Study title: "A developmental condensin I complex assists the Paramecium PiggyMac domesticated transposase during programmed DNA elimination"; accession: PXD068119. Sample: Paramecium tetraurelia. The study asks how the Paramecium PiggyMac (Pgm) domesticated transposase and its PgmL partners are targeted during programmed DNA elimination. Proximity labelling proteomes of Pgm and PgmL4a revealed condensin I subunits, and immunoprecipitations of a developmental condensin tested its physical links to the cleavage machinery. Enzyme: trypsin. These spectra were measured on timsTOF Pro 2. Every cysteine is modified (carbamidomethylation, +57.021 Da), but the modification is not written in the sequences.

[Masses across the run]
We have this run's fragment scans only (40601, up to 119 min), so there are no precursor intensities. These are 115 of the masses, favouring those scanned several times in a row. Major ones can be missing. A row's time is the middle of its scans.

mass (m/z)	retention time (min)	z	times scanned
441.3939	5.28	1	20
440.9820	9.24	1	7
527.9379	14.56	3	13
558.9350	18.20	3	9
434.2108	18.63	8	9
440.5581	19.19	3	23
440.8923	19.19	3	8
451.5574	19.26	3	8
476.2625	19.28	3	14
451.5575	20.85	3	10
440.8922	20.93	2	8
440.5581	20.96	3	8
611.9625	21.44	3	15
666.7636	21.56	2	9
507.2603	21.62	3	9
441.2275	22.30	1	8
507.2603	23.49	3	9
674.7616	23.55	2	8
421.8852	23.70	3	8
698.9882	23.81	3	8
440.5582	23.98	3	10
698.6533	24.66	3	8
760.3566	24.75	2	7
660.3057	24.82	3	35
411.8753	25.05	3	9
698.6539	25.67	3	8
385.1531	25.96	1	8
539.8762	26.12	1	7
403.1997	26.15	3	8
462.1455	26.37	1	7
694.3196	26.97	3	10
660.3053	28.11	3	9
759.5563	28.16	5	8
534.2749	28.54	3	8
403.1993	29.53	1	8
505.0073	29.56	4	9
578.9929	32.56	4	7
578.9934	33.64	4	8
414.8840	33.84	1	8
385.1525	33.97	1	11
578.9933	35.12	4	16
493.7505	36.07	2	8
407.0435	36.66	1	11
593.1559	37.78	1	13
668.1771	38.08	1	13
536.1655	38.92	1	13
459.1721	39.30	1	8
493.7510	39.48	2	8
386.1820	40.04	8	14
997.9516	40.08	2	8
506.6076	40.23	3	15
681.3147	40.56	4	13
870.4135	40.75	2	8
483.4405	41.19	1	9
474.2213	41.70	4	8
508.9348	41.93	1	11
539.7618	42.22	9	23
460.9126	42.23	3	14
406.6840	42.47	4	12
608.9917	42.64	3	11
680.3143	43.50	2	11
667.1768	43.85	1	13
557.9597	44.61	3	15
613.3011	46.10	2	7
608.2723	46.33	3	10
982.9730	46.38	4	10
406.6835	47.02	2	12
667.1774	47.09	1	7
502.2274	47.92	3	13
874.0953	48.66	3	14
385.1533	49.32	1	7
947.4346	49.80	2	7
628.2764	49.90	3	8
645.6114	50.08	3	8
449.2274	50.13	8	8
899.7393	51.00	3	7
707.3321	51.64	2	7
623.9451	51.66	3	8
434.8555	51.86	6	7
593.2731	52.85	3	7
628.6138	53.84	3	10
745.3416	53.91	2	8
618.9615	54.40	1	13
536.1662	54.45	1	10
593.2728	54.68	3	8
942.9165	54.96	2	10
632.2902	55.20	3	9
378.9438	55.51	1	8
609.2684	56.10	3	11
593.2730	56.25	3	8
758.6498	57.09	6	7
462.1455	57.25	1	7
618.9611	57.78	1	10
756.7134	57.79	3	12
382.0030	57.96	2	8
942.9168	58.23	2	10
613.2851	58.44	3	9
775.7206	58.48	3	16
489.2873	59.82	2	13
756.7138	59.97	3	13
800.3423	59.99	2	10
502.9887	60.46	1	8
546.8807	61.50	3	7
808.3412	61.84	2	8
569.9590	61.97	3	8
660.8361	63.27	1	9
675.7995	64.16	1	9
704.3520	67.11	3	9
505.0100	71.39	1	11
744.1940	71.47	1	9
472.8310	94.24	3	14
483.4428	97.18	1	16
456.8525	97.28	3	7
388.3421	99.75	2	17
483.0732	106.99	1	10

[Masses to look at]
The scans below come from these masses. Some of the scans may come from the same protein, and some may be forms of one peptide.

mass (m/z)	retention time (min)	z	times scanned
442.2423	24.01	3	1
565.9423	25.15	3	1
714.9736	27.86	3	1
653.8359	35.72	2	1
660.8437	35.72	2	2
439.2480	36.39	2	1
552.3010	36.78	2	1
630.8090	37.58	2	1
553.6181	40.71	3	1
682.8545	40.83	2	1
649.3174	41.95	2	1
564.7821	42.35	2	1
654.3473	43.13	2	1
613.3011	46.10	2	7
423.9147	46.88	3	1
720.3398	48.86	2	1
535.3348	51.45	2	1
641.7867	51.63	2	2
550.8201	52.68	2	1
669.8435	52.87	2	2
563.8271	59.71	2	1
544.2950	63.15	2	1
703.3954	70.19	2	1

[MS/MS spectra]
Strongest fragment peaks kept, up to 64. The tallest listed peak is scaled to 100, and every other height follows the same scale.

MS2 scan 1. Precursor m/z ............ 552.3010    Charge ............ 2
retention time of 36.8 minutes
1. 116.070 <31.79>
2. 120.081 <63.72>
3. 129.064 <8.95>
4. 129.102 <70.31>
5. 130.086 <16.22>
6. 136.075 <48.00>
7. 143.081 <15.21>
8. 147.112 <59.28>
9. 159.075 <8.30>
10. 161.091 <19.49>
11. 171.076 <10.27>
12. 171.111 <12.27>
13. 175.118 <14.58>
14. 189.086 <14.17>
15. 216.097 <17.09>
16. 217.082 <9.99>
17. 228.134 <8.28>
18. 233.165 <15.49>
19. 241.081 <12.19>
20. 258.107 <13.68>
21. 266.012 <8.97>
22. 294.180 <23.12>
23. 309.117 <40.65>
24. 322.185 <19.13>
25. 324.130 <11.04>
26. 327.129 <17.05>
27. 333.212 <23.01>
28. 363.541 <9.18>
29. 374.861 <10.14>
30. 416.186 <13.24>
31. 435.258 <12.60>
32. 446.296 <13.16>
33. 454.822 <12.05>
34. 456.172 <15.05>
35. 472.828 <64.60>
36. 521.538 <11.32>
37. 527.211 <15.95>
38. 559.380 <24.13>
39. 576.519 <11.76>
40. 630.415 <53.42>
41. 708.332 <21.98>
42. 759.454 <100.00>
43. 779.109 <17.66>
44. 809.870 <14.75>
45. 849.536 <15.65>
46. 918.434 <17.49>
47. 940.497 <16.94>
Best match: ESQEALLSVK [99%]
Source protein: Poly [ADP-ribose] polymerase (GSPATT00033484001, A0BYL4)
Fragment ions: 129.102 y1-H2O, 130.086 y1-NH3, 147.112 y1, 189.086 a2, 217.082 b2, 327.129 b3-H2O, 333.212 y3, 435.258 y8-H2O²⁺, 446.296 y4, 456.172 b4-H2O, 527.211 b5-H2O, 559.380 y5, 630.415 y6, 759.454 y7

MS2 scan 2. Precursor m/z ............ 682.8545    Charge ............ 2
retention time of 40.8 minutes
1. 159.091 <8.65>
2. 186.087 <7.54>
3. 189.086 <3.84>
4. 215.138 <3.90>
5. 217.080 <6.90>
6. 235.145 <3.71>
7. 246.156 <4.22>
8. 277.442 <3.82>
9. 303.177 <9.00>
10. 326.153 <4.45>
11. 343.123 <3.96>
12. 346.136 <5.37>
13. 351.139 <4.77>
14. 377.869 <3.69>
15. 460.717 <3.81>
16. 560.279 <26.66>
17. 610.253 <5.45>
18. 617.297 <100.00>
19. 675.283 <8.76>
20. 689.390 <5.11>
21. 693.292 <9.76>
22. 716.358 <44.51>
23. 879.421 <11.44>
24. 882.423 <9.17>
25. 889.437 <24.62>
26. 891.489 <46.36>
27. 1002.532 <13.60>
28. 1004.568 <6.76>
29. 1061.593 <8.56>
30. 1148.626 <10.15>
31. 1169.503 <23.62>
Best match: SESGITTINSLSR [90%]
Source protein: inositol-3-phosphate synthase (GSPATT00034206001, A0C1R2)
Fragment ions: 189.086 a2, 217.080 b2, 343.123 b4-H2O, 689.390 y6, 891.489 y8, 1004.568 y9, 1061.593 y10, 1148.626 y11

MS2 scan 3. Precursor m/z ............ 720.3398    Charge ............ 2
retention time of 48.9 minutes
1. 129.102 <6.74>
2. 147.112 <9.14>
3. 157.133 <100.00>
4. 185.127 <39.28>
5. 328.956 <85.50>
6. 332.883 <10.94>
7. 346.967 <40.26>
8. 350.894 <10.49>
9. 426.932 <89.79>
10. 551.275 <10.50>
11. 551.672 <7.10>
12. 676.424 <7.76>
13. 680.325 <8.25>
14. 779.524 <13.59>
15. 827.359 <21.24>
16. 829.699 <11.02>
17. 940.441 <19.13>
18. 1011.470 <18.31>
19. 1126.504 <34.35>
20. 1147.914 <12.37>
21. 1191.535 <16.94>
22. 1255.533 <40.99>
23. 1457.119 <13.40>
Best match: AIEDAIM[+15.9949]EEQFK [99%]
Source protein: Poly [ADP-ribose] polymerase (GSPATT00033484001, A0BYL4)
Fragment ions: 129.102 y1-H2O, 147.112 y1, 157.133 a2, 185.127 b2, 551.275 y4, 680.325 y5, 827.359 y6, 940.441 y7, 1011.470 y8, 1126.504 y9, 1255.533 y10

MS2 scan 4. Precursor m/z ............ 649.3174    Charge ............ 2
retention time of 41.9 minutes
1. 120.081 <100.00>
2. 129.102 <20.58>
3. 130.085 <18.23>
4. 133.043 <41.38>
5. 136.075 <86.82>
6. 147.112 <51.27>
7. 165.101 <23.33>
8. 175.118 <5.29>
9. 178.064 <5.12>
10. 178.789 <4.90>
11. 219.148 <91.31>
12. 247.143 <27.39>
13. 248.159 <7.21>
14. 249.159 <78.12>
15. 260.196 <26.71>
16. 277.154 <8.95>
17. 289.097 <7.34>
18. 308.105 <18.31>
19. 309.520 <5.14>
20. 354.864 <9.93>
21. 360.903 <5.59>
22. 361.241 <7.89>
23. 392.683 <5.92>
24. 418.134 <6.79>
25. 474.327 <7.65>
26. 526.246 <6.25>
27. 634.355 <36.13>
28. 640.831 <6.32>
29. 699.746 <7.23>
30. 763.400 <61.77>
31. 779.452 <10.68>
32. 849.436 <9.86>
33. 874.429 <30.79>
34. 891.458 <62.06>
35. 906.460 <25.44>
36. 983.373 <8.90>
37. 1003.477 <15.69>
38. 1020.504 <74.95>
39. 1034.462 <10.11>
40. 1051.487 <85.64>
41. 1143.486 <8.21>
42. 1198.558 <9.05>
Best match: VFCQECTILK [99%]
Source protein: PiggyBac transposable element-derived protein domain-containing protein (GSPATT00016627001, A0DFJ7)
Fragment ions: 120.081 immonium F, 129.102 y1-H2O, 130.085 y1-NH3, 133.043 immonium C(cam), 147.112 y1, 219.148 a2, 247.143 b2, 260.196 y2, 289.097 CQ internal, 308.105 FC internal, 418.134 CQE internal, 474.327 y4, 526.246 y8²⁺, 634.355 y5, 763.400 y6, 874.429 y7-NH3, 891.458 y7, 1034.462 y8-NH3, 1051.487 y8, 1198.558 y9

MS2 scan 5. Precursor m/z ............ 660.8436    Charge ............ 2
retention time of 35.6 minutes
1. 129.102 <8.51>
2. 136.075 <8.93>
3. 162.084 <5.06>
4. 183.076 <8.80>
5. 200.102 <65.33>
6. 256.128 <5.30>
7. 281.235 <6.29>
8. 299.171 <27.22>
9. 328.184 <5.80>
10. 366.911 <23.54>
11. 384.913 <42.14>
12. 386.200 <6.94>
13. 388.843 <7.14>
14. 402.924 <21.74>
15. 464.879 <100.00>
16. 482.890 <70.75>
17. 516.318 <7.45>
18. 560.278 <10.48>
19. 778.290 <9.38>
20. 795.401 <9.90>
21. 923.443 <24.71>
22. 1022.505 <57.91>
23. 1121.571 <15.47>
Best match: AQVVEYDLQQK [90%]
Source protein: inositol-3-phosphate synthase (GSPATT00034206001, A0C1R2)
Fragment ions: 129.102 y1-H2O, 136.075 immonium Y, 183.076 b2-NH3, 200.102 b2, 299.171 b3, 328.184 VVE internal, 386.200 y3-NH3, 516.318 y4, 923.443 y7, 1022.505 y8, 1121.571 y9

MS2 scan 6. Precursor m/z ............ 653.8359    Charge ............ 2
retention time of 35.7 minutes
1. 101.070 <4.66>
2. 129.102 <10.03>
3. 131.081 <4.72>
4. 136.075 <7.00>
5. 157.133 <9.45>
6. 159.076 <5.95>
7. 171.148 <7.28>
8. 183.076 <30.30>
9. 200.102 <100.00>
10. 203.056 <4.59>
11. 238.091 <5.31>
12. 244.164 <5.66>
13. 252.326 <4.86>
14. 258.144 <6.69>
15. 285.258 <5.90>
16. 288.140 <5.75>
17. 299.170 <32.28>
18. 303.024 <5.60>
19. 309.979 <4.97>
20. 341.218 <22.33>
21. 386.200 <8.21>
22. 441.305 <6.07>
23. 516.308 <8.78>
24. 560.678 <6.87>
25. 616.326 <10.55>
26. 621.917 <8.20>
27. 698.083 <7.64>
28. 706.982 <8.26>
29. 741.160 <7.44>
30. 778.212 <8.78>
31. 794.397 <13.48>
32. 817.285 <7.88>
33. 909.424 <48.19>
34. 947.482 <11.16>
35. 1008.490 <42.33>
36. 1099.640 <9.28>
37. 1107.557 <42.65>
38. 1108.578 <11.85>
Best match: AQVVDYDLQQK [99%]
Source protein: a variant or close relative of inositol-3-phosphate synthase (GSPATT00034206001, A0C1R2)
Fragment ions: 101.070 immonium Q, 129.102 y1-H2O, 136.075 immonium Y, 183.076 b2-NH3, 200.102 b2, 258.144 y2-NH3, 299.170 b3, 386.200 y3-NH3, 516.308 y4, 794.397 y6, 909.424 y7, 1008.490 y8, 1107.557 y9

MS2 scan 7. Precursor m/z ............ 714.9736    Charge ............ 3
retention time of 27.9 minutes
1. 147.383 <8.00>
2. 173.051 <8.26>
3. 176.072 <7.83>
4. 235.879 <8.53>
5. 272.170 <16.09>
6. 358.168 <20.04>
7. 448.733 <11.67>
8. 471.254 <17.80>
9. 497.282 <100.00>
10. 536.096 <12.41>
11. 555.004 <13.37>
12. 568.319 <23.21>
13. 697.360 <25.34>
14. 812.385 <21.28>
Best match: TQQIEQEDDDEDEAPQPR [90%]
Source protein: RRM domain-containing protein (GSPATT00034202001, A0C1Q8)
Fragment ions: 272.170 y2, 358.168 b3, 471.254 b4, 497.282 y4, 568.319 y5, 697.360 y6, 812.385 y7

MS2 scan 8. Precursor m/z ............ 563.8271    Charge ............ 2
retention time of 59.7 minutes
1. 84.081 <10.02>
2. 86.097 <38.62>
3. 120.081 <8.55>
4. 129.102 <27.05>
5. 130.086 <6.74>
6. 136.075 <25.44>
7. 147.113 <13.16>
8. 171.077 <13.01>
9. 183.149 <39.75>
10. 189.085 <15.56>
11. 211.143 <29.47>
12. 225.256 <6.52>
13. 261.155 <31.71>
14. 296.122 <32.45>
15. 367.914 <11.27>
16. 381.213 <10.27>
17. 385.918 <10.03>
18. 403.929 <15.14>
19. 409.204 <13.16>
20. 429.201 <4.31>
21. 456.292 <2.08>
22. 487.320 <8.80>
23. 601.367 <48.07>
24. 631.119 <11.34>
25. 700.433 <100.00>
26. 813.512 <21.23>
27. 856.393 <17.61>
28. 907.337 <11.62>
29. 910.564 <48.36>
Best match: ESPLVNLLNK [99%]
Source protein: PiggyBac transposable element-derived protein domain-containing protein (GSPATT00016627001, A0DFJ7)
Fragment ions: 84.081 immonium K-NH3, 86.097 immonium L/I, 129.102 y1-H2O, 130.086 y1-NH3, 147.113 y1, 183.149 PL-CO internal, 189.085 a2, 211.143 PL internal, 261.155 y2, 296.122 b3-H2O, 409.204 b4-H2O, 487.320 y4, 601.367 y5, 700.433 y6, 813.512 y7, 910.564 y8

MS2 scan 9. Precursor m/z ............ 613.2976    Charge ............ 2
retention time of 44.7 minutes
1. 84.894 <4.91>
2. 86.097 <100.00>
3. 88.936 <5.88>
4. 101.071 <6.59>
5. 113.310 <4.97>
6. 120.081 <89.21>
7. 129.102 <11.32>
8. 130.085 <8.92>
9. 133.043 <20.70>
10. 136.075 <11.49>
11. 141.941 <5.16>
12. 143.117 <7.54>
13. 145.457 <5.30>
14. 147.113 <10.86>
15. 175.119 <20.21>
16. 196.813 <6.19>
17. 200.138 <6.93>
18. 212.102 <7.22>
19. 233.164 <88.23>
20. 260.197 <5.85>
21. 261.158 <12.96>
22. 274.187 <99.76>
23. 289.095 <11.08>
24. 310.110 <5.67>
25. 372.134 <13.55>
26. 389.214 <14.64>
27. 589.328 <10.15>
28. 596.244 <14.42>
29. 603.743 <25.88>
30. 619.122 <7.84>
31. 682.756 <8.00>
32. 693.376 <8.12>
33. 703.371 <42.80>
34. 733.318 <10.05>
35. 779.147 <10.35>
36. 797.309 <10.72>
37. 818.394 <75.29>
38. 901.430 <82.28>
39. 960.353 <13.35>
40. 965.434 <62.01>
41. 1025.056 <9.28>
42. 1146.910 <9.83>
Best match: FLM[+15.9949]DNSIDVR [99%]
Source protein: Poly [ADP-ribose] polymerase (GSPATT00033484001, A0BYL4)
Fragment ions: 86.097 immonium L/I, 120.081 immonium F, 175.119 y1, 233.164 a2, 261.158 b2, 274.187 y2, 389.214 y3, 589.328 y5, 703.371 y6, 818.394 y7, 901.430 y8-CH4SO, 965.434 y8

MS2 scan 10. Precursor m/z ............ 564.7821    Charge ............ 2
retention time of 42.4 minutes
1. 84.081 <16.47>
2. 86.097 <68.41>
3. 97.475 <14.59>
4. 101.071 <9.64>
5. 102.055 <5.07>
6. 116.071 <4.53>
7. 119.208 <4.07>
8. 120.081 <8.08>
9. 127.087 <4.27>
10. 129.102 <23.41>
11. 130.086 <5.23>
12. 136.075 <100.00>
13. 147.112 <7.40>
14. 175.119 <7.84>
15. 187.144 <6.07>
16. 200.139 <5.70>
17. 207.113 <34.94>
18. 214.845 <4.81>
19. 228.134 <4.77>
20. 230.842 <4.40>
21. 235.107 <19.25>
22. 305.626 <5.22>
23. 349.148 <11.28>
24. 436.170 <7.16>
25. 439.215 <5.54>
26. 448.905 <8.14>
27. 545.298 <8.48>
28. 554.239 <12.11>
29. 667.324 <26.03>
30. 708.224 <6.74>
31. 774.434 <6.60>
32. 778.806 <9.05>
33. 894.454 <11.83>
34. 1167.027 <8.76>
Best match: YANIIDYEK [99%]
Source protein: a variant or close relative of Poly [ADP-ribose] polymerase (GSPATT00033484001, A0BYL4)
Fragment ions: 84.081 immonium K-NH3, 86.097 immonium L/I, 102.055 immonium E, 129.102 y1-H2O, 130.086 y1-NH3, 136.075 immonium Y, 147.112 y1, 200.139 NI-CO internal, 207.113 a2, 228.134 NI internal, 235.107 b2, 349.148 b3, 439.215 y3, 554.239 y4, 667.324 y5, 894.454 y7

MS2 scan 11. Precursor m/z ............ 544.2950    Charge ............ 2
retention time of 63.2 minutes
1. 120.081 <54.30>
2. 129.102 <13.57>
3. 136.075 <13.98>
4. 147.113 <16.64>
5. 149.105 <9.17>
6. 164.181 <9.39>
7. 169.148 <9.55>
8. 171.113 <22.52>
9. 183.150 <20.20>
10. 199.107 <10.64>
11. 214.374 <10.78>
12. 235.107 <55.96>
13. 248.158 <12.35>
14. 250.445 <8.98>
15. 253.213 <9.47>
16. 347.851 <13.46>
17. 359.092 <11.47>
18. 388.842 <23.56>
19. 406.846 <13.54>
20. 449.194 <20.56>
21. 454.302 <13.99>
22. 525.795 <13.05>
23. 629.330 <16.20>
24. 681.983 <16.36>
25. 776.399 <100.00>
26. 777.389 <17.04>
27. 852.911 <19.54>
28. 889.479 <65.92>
Best match: TPLFYAFTK [65%]; TPIFYAFTK [30%]
These differ only by I and L, which have the same mass.
Source protein: Poly [ADP-ribose] polymerase (GSPATT00033484001, A0BYL4)
Fragment ions, assuming the first: 120.081 immonium F, 129.102 y1-H2O, 136.075 immonium Y, 147.113 y1, 171.113 a2, 199.107 b2, 235.107 YA internal, 248.158 y2, 629.330 y5, 776.399 y6, 889.479 y7

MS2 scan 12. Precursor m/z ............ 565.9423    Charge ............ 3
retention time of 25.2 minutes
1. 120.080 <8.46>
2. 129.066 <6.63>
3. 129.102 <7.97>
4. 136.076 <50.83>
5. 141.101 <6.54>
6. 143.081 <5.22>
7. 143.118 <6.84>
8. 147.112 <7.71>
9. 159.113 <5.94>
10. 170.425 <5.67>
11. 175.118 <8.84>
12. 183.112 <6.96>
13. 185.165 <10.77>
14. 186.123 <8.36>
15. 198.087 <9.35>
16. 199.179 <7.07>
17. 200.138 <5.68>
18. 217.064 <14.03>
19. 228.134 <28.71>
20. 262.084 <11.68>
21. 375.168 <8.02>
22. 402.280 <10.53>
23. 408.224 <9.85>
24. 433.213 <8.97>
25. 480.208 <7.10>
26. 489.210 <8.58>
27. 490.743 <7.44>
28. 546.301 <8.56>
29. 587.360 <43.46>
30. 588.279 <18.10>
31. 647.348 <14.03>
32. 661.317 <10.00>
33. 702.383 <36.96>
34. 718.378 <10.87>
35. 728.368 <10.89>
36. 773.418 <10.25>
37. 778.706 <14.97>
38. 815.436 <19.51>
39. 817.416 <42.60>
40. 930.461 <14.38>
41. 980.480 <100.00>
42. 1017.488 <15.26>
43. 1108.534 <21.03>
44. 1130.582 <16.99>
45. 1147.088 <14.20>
Best match: M[+15.9949]NINVQYDDGQVRK [99%]
Source protein: PiggyBac transposable element-derived protein domain-containing protein (GSPATT00016627001, A0DFJ7)
Fragment ions: 129.102 y1-H2O, 136.076 immonium Y, 147.112 y1, 198.087 b2-CH4SO, 200.138 NI-CO internal, 228.134 NI internal, 262.084 b2, 375.168 b3, 402.280 y3, 489.210 b4, 490.743 y8²⁺, 587.360 y5, 588.279 b5, 702.383 y6, 817.416 y7, 980.480 y8, 1108.534 y9

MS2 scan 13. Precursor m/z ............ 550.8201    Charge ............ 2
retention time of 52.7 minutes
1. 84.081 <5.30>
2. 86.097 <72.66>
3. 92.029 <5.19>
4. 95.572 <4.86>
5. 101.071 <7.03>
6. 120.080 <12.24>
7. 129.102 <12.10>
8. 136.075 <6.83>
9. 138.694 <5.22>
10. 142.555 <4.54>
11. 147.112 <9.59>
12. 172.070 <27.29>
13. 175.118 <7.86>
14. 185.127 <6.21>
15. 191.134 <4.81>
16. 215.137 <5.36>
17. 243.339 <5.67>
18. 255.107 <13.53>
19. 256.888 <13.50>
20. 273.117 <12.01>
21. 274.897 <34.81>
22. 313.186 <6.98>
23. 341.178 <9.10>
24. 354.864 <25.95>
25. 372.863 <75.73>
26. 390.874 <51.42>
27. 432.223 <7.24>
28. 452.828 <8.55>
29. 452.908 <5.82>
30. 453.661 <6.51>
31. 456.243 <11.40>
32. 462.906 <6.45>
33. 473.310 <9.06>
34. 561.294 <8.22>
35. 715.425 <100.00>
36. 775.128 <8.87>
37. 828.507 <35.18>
Best match: GNTILENVIK [85%]
Source protein: a variant or close relative of Poly [ADP-ribose] polymerase (GSPATT00033484001, A0BYL4)
Fragment ions: 84.081 immonium K-NH3, 86.097 immonium L/I, 129.102 y1-H2O, 147.112 y1, 172.070 b2, 215.137 TI internal, 255.107 b3-H2O, 273.117 b3, 456.243 LENV internal, 473.310 y4, 715.425 y6, 828.507 y7

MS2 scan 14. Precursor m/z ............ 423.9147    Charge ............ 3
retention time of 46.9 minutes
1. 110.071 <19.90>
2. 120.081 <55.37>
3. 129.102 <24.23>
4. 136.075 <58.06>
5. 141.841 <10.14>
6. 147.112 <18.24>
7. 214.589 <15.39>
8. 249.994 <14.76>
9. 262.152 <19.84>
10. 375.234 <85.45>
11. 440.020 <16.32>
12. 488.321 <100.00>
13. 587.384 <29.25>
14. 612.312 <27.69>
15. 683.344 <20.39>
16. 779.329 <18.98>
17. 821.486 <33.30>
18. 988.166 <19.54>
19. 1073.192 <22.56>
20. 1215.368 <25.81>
Best match: TPLHYAVLLSR [99%]
Source protein: Poly [ADP-ribose] polymerase (GSPATT00033484001, A0BYL4)
Fragment ions: 110.071 immonium H, 136.075 immonium Y, 262.152 y2, 375.234 y3, 488.321 y4, 587.384 y5, 612.312 b5, 683.344 b6, 821.486 y7

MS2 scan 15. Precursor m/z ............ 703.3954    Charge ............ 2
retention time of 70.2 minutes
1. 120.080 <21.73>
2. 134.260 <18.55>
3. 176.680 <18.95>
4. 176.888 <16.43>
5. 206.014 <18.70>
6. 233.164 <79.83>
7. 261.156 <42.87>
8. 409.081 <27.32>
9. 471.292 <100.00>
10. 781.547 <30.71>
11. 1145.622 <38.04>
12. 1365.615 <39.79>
Best match: IFNAFQLTPINK [90%]
Source protein: Uracil-DNA glycosylase (PtUNG, Q3SE66)
Fragment ions: 120.080 immonium F, 233.164 a2, 261.156 b2, 471.292 y4, 1145.622 b10

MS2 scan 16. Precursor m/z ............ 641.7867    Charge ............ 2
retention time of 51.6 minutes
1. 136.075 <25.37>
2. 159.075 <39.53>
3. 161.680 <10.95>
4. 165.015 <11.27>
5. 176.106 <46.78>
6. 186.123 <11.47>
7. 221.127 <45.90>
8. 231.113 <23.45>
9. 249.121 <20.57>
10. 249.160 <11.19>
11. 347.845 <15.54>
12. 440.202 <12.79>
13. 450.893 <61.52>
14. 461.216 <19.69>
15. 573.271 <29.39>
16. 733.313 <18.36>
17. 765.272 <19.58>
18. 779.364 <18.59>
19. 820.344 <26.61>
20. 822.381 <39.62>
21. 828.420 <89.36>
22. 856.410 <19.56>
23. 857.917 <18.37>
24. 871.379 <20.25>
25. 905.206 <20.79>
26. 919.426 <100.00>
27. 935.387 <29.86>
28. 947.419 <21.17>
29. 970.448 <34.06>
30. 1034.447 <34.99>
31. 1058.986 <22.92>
Best match: FTVDSFEYM[+15.9949]K [90%]
Source protein: Poly [ADP-ribose] polymerase (GSPATT00033484001, A0BYL4)
Fragment ions: 136.075 immonium Y, 221.127 a2, 231.113 b2-H2O, 249.121 b2, 733.313 y5, 820.344 y6, 871.379 y7-CH4SO, 935.387 y7, 970.448 y8-CH4SO, 1034.447 y8

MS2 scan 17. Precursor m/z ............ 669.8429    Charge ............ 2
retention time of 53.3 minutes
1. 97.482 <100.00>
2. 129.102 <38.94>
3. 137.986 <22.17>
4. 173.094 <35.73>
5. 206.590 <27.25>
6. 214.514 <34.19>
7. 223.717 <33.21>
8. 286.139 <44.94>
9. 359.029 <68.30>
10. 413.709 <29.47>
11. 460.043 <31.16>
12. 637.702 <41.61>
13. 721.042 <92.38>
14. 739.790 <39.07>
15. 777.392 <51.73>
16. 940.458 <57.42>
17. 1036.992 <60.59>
Best match: LGDLYIESVDSK [90%]
Source protein: Ataxin-3 homolog (GSPATT00016962001, A0DHQ8)
Fragment ions: 129.102 y1-H2O, 286.139 b3, 777.392 y7, 940.458 y8

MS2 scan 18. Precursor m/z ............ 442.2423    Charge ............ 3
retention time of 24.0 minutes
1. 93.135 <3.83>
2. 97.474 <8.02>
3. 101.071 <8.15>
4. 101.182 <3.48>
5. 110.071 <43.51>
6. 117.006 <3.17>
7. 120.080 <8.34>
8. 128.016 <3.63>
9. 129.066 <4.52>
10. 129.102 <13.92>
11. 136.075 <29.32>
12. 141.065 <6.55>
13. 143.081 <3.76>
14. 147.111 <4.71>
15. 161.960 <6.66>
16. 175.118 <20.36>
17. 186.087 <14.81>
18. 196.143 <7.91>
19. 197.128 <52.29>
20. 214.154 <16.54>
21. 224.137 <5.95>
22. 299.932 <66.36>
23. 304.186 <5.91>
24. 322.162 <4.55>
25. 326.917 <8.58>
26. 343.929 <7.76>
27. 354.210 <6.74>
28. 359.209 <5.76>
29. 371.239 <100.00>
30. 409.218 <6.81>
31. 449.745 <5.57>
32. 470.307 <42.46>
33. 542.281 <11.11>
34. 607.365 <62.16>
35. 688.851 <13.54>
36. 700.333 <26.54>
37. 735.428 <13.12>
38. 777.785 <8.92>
Best match: QLANYQHVPVR [99%]
Source protein: PiggyBac transposable element-derived protein domain-containing protein (GSPATT00016627001, A0DFJ7)
Fragment ions: 101.071 a1, 110.071 immonium H, 136.075 immonium Y, 175.118 y1, 186.087 AN internal, 197.128 VP internal, 214.154 a2, 224.137 b2-H2O, 304.186 y5²⁺, 354.210 y3-NH3, 371.239 y3, 409.218 b4-H2O, 449.745 y7²⁺, 470.307 y4, 542.281 y9²⁺, 607.365 y5, 700.333 b6-H2O, 735.428 y6

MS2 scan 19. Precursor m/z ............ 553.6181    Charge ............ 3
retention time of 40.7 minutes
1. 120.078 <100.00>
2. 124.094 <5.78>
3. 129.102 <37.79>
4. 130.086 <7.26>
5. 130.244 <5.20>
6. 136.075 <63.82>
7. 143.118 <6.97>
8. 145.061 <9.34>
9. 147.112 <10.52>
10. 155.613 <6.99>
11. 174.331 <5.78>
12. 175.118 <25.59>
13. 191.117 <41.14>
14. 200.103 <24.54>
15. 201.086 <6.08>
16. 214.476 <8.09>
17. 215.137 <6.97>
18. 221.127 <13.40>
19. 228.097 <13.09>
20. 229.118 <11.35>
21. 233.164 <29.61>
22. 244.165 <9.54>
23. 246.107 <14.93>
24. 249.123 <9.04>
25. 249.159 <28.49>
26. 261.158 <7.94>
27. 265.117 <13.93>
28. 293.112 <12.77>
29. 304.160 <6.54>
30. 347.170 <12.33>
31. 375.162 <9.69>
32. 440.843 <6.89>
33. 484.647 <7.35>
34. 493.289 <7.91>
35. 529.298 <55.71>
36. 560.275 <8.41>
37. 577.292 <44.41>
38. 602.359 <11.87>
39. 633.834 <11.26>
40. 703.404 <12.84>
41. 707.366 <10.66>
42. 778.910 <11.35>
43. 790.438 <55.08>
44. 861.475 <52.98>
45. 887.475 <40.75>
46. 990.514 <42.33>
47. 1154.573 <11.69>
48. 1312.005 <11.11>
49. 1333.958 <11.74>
Best match: SGTFIYEASTGKLER [99%]
Source protein: PiggyBac transposable element-derived protein domain-containing protein (GSPATT00016627001, A0DFJ7)
Fragment ions: 136.075 immonium Y, 145.061 b2, 175.118 y1, 228.097 b3-H2O, 246.107 b3, 304.160 y2, 375.162 b4-H2O, 577.292 y10²⁺, 602.359 y5, 633.834 y11²⁺, 703.404 y6, 707.366 y12²⁺, 790.438 y7, 861.475 y8, 990.514 y9

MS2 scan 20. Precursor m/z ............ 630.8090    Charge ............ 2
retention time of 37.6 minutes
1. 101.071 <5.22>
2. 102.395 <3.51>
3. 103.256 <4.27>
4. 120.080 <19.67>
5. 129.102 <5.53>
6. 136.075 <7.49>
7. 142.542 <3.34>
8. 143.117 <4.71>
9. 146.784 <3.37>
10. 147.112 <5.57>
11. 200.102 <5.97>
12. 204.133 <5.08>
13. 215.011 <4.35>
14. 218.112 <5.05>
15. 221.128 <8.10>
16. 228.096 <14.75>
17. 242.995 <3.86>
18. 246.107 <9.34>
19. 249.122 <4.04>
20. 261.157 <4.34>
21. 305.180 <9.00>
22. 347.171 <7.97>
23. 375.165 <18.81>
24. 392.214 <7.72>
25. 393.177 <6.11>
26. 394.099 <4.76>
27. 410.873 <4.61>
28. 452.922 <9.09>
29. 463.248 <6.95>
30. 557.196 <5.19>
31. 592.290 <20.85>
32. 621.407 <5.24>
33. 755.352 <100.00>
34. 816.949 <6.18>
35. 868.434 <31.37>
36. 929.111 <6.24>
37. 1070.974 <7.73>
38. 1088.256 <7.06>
Against scan 19, this peptide measures about 398.23 Da lighter. Recurring here: that scan's b3. Moved by the same mass: scan 19's y5 to 204.133 (y2 here), y6 to 305.180 (y3 here), y7 to 392.214 (y4 here), y8 to 463.248 (y5 here), y9 to 592.290 (y6 here).
Best match: SGTFIYEASTGK [99%]
Source protein: PiggyBac transposable element-derived protein domain-containing protein (GSPATT00016627001, A0DFJ7)
Fragment ions: 120.080 immonium F, 129.102 y1-H2O, 136.075 immonium Y, 147.112 y1, 204.133 y2, 218.112 a3, 221.128 TF-CO internal, 228.096 b3-H2O, 246.107 b3, 249.122 TF internal, 261.157 FI internal, 305.180 y3, 375.165 b4-H2O, 392.214 y4, 393.177 b4, 463.248 y5, 592.290 y6, 755.352 y7, 868.434 y8

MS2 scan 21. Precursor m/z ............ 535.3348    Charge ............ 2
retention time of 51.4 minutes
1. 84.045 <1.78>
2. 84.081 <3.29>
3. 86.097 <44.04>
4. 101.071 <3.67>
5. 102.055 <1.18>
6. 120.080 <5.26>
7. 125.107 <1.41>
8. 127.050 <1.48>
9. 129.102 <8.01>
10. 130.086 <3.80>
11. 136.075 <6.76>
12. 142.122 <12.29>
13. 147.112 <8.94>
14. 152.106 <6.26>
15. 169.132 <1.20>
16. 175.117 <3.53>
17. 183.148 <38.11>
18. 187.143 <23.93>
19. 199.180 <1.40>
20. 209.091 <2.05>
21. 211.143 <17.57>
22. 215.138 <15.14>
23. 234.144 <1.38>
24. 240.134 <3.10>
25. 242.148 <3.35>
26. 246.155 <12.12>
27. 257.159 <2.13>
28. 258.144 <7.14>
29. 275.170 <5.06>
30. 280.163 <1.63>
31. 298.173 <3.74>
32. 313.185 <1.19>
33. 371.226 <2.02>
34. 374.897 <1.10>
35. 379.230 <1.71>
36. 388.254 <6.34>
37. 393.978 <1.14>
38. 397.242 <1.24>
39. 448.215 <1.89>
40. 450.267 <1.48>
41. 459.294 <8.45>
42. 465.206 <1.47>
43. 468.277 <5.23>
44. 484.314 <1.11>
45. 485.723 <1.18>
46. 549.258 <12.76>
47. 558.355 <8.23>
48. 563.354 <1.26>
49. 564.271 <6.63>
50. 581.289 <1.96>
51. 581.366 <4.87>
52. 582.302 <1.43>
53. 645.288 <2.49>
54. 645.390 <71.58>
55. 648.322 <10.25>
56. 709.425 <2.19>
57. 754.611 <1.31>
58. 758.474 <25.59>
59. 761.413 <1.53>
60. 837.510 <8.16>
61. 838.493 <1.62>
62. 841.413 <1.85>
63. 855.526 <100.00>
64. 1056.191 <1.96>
Best match: LTPLSVALQK [99%]
Source protein: Poly [ADP-ribose] polymerase (GSPATT00033484001, A0BYL4)
Fragment ions: 84.045 immonium Q-NH3, 84.081 immonium K-NH3, 86.097 immonium L/I, 101.071 immonium Q, 129.102 y1-H2O, 130.086 y1-NH3, 147.112 y1, 183.148 PL-CO internal, 187.143 a2, 211.143 PL internal, 215.138 b2, 242.148 LQ internal, 257.159 y2-H2O, 258.144 y2-NH3, 275.170 y2, 280.163 PLS-H2O internal, 298.173 PLS internal, 313.185 ALQ internal, 371.226 y3-NH3, 388.254 y3, 397.242 PLSV internal, 459.294 y4, 468.277 PLSVA internal, 558.355 y5, 581.366 PLSVAL internal, 645.390 y6, 758.474 y7, 837.510 y8-H2O, 838.493 y8-NH3, 855.526 y8
Apparently also in the isolation window: VGPNNVPYIVTSDAR (3+, m/z 534.61): 175.117 y1, 246.155 y2, 448.215 y4, 549.258 y5, 761.413 y7, 841.413 b8

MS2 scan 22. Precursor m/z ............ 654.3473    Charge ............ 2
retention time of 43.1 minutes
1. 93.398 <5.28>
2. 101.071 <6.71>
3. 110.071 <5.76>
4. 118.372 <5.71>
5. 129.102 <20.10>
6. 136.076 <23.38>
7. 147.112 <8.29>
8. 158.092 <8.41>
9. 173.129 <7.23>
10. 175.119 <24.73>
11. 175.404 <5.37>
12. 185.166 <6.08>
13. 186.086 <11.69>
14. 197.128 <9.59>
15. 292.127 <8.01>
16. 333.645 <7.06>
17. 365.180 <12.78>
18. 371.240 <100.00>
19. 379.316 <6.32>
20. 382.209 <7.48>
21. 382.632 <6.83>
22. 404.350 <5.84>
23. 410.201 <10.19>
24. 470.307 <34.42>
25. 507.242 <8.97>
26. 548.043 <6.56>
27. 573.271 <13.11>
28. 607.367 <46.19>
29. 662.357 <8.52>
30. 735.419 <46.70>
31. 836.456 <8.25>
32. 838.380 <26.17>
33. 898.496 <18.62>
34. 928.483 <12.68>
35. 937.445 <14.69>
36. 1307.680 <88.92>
Relative to scan 18, this peptide measures about 17.03 Da lighter. Shared peaks include scan 18's y1, y3, y4, y5 and y6.
Best match: [-17.0265]-QLANYQHVPVR [99%]
Source protein: PiggyBac transposable element-derived protein domain-containing protein (GSPATT00016627001, A0DFJ7)
Fragment ions: 101.071 immonium Q, 110.071 immonium H, 136.076 immonium Y, 158.092 y1-NH3, 175.119 y1, 186.086 AN internal, 197.128 a2, 292.127 YQ internal, 371.240 y3, 382.209 a4, 410.201 b4, 470.307 y4, 573.271 b5, 607.367 y5, 735.419 y6, 838.380 b7, 898.496 y7, 937.445 b8, 1307.680 precursor

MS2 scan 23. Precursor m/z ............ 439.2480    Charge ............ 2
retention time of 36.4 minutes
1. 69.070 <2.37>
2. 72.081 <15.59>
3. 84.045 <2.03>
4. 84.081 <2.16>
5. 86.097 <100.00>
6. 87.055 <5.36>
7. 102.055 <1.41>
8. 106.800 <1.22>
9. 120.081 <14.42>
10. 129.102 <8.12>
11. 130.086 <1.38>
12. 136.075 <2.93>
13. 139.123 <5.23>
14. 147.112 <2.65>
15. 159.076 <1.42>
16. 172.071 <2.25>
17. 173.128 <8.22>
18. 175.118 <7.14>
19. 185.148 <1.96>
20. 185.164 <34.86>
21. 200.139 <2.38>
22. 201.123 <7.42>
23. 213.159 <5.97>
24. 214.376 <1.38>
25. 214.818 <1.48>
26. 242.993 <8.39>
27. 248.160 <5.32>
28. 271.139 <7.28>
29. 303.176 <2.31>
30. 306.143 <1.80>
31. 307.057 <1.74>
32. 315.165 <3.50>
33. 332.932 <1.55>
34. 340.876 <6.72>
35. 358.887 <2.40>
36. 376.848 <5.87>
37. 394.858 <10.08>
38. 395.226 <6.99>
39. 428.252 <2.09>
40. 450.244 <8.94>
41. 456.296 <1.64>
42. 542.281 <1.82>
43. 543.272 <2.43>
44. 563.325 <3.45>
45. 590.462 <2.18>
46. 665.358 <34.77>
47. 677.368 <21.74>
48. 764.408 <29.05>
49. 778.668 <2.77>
Best match: ISNLFQR [90%]
Source protein: Poly [ADP-ribose] polymerase (GSPATT00033484001, A0BYL4)
Fragment ions: 84.045 immonium Q-NH3, 86.097 immonium L/I, 87.055 immonium N, 120.081 immonium F, 173.128 a2, 175.118 y1, 201.123 b2, 303.176 y2, 315.165 b3, 428.252 b4, 450.244 y3, 563.325 y4, 677.368 y5, 764.408 y6

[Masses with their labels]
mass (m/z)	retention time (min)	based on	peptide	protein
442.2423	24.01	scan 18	QLANYQHVPVR	PiggyBac transposable element-derived protein domain-containing protein (A0DFJ7)
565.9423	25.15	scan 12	M[+15.9949]NINVQYDDGQVRK	PiggyBac transposable element-derived protein domain-containing protein (A0DFJ7)
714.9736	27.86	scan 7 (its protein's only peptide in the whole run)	TQQIEQEDDDEDEAPQPR	RRM domain-containing protein (A0C1Q8) (rests on one peptide)
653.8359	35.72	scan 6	AQVVDYDLQQK	a variant or close relative of inositol-3-phosphate synthase (A0C1R2)
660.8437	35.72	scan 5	AQVVEYDLQQK	inositol-3-phosphate synthase (A0C1R2)
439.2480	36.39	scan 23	ISNLFQR	Poly [ADP-ribose] polymerase (A0BYL4)
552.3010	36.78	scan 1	ESQEALLSVK	Poly [ADP-ribose] polymerase (A0BYL4)
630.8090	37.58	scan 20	SGTFIYEASTGK	PiggyBac transposable element-derived protein domain-containing protein (A0DFJ7)
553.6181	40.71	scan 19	SGTFIYEASTGKLER	PiggyBac transposable element-derived protein domain-containing protein (A0DFJ7)
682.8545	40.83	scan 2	SESGITTINSLSR	inositol-3-phosphate synthase (A0C1R2)
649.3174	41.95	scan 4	VFCQECTILK	PiggyBac transposable element-derived protein domain-containing protein (A0DFJ7)
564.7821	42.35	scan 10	YANIIDYEK	a variant or close relative of Poly [ADP-ribose] polymerase (A0BYL4)
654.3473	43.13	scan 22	[-17.0265]-QLANYQHVPVR	PiggyBac transposable element-derived protein domain-containing protein (A0DFJ7)
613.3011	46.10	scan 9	FLM[+15.9949]DNSIDVR	Poly [ADP-ribose] polymerase (A0BYL4)
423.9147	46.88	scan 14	TPLHYAVLLSR	Poly [ADP-ribose] polymerase (A0BYL4)
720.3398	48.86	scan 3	AIEDAIM[+15.9949]EEQFK	Poly [ADP-ribose] polymerase (A0BYL4)
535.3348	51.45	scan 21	LTPLSVALQK	Poly [ADP-ribose] polymerase (A0BYL4)
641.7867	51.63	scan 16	FTVDSFEYM[+15.9949]K	Poly [ADP-ribose] polymerase (A0BYL4)
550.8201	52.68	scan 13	GNTILENVIK	a variant or close relative of Poly [ADP-ribose] polymerase (A0BYL4)
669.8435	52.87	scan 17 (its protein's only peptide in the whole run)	LGDLYIESVDSK	Ataxin-3 homolog (A0DHQ8) (rests on one peptide)
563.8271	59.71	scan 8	ESPLVNLLNK	PiggyBac transposable element-derived protein domain-containing protein (A0DFJ7)
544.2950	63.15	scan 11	TPLFYAFTK (I or L uncertain)	Poly [ADP-ribose] polymerase (A0BYL4)
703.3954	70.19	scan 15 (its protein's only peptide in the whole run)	IFNAFQLTPINK	PtUNG (rests on one peptide)

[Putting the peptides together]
- Scans 1, 3, 9, 10, 11, 13, 14, 16, 21 and 23: 10 peptides of Poly [ADP-ribose] polymerase (GSPATT00033484001, A0BYL4) or of its close relatives.
- Scans 2, 5 and 6: 3 peptides of inositol-3-phosphate synthase (GSPATT00034206001, A0C1R2) or of its close relatives.
- Scans 4, 8, 12, 18, 19, 20 and 22: 6 peptides of PiggyBac transposable element-derived protein domain-containing protein (GSPATT00016627001, A0DFJ7). These scans cover residues 68-78, 85-98, 115-129, 721-730 and 796-805 of its 1065 residues.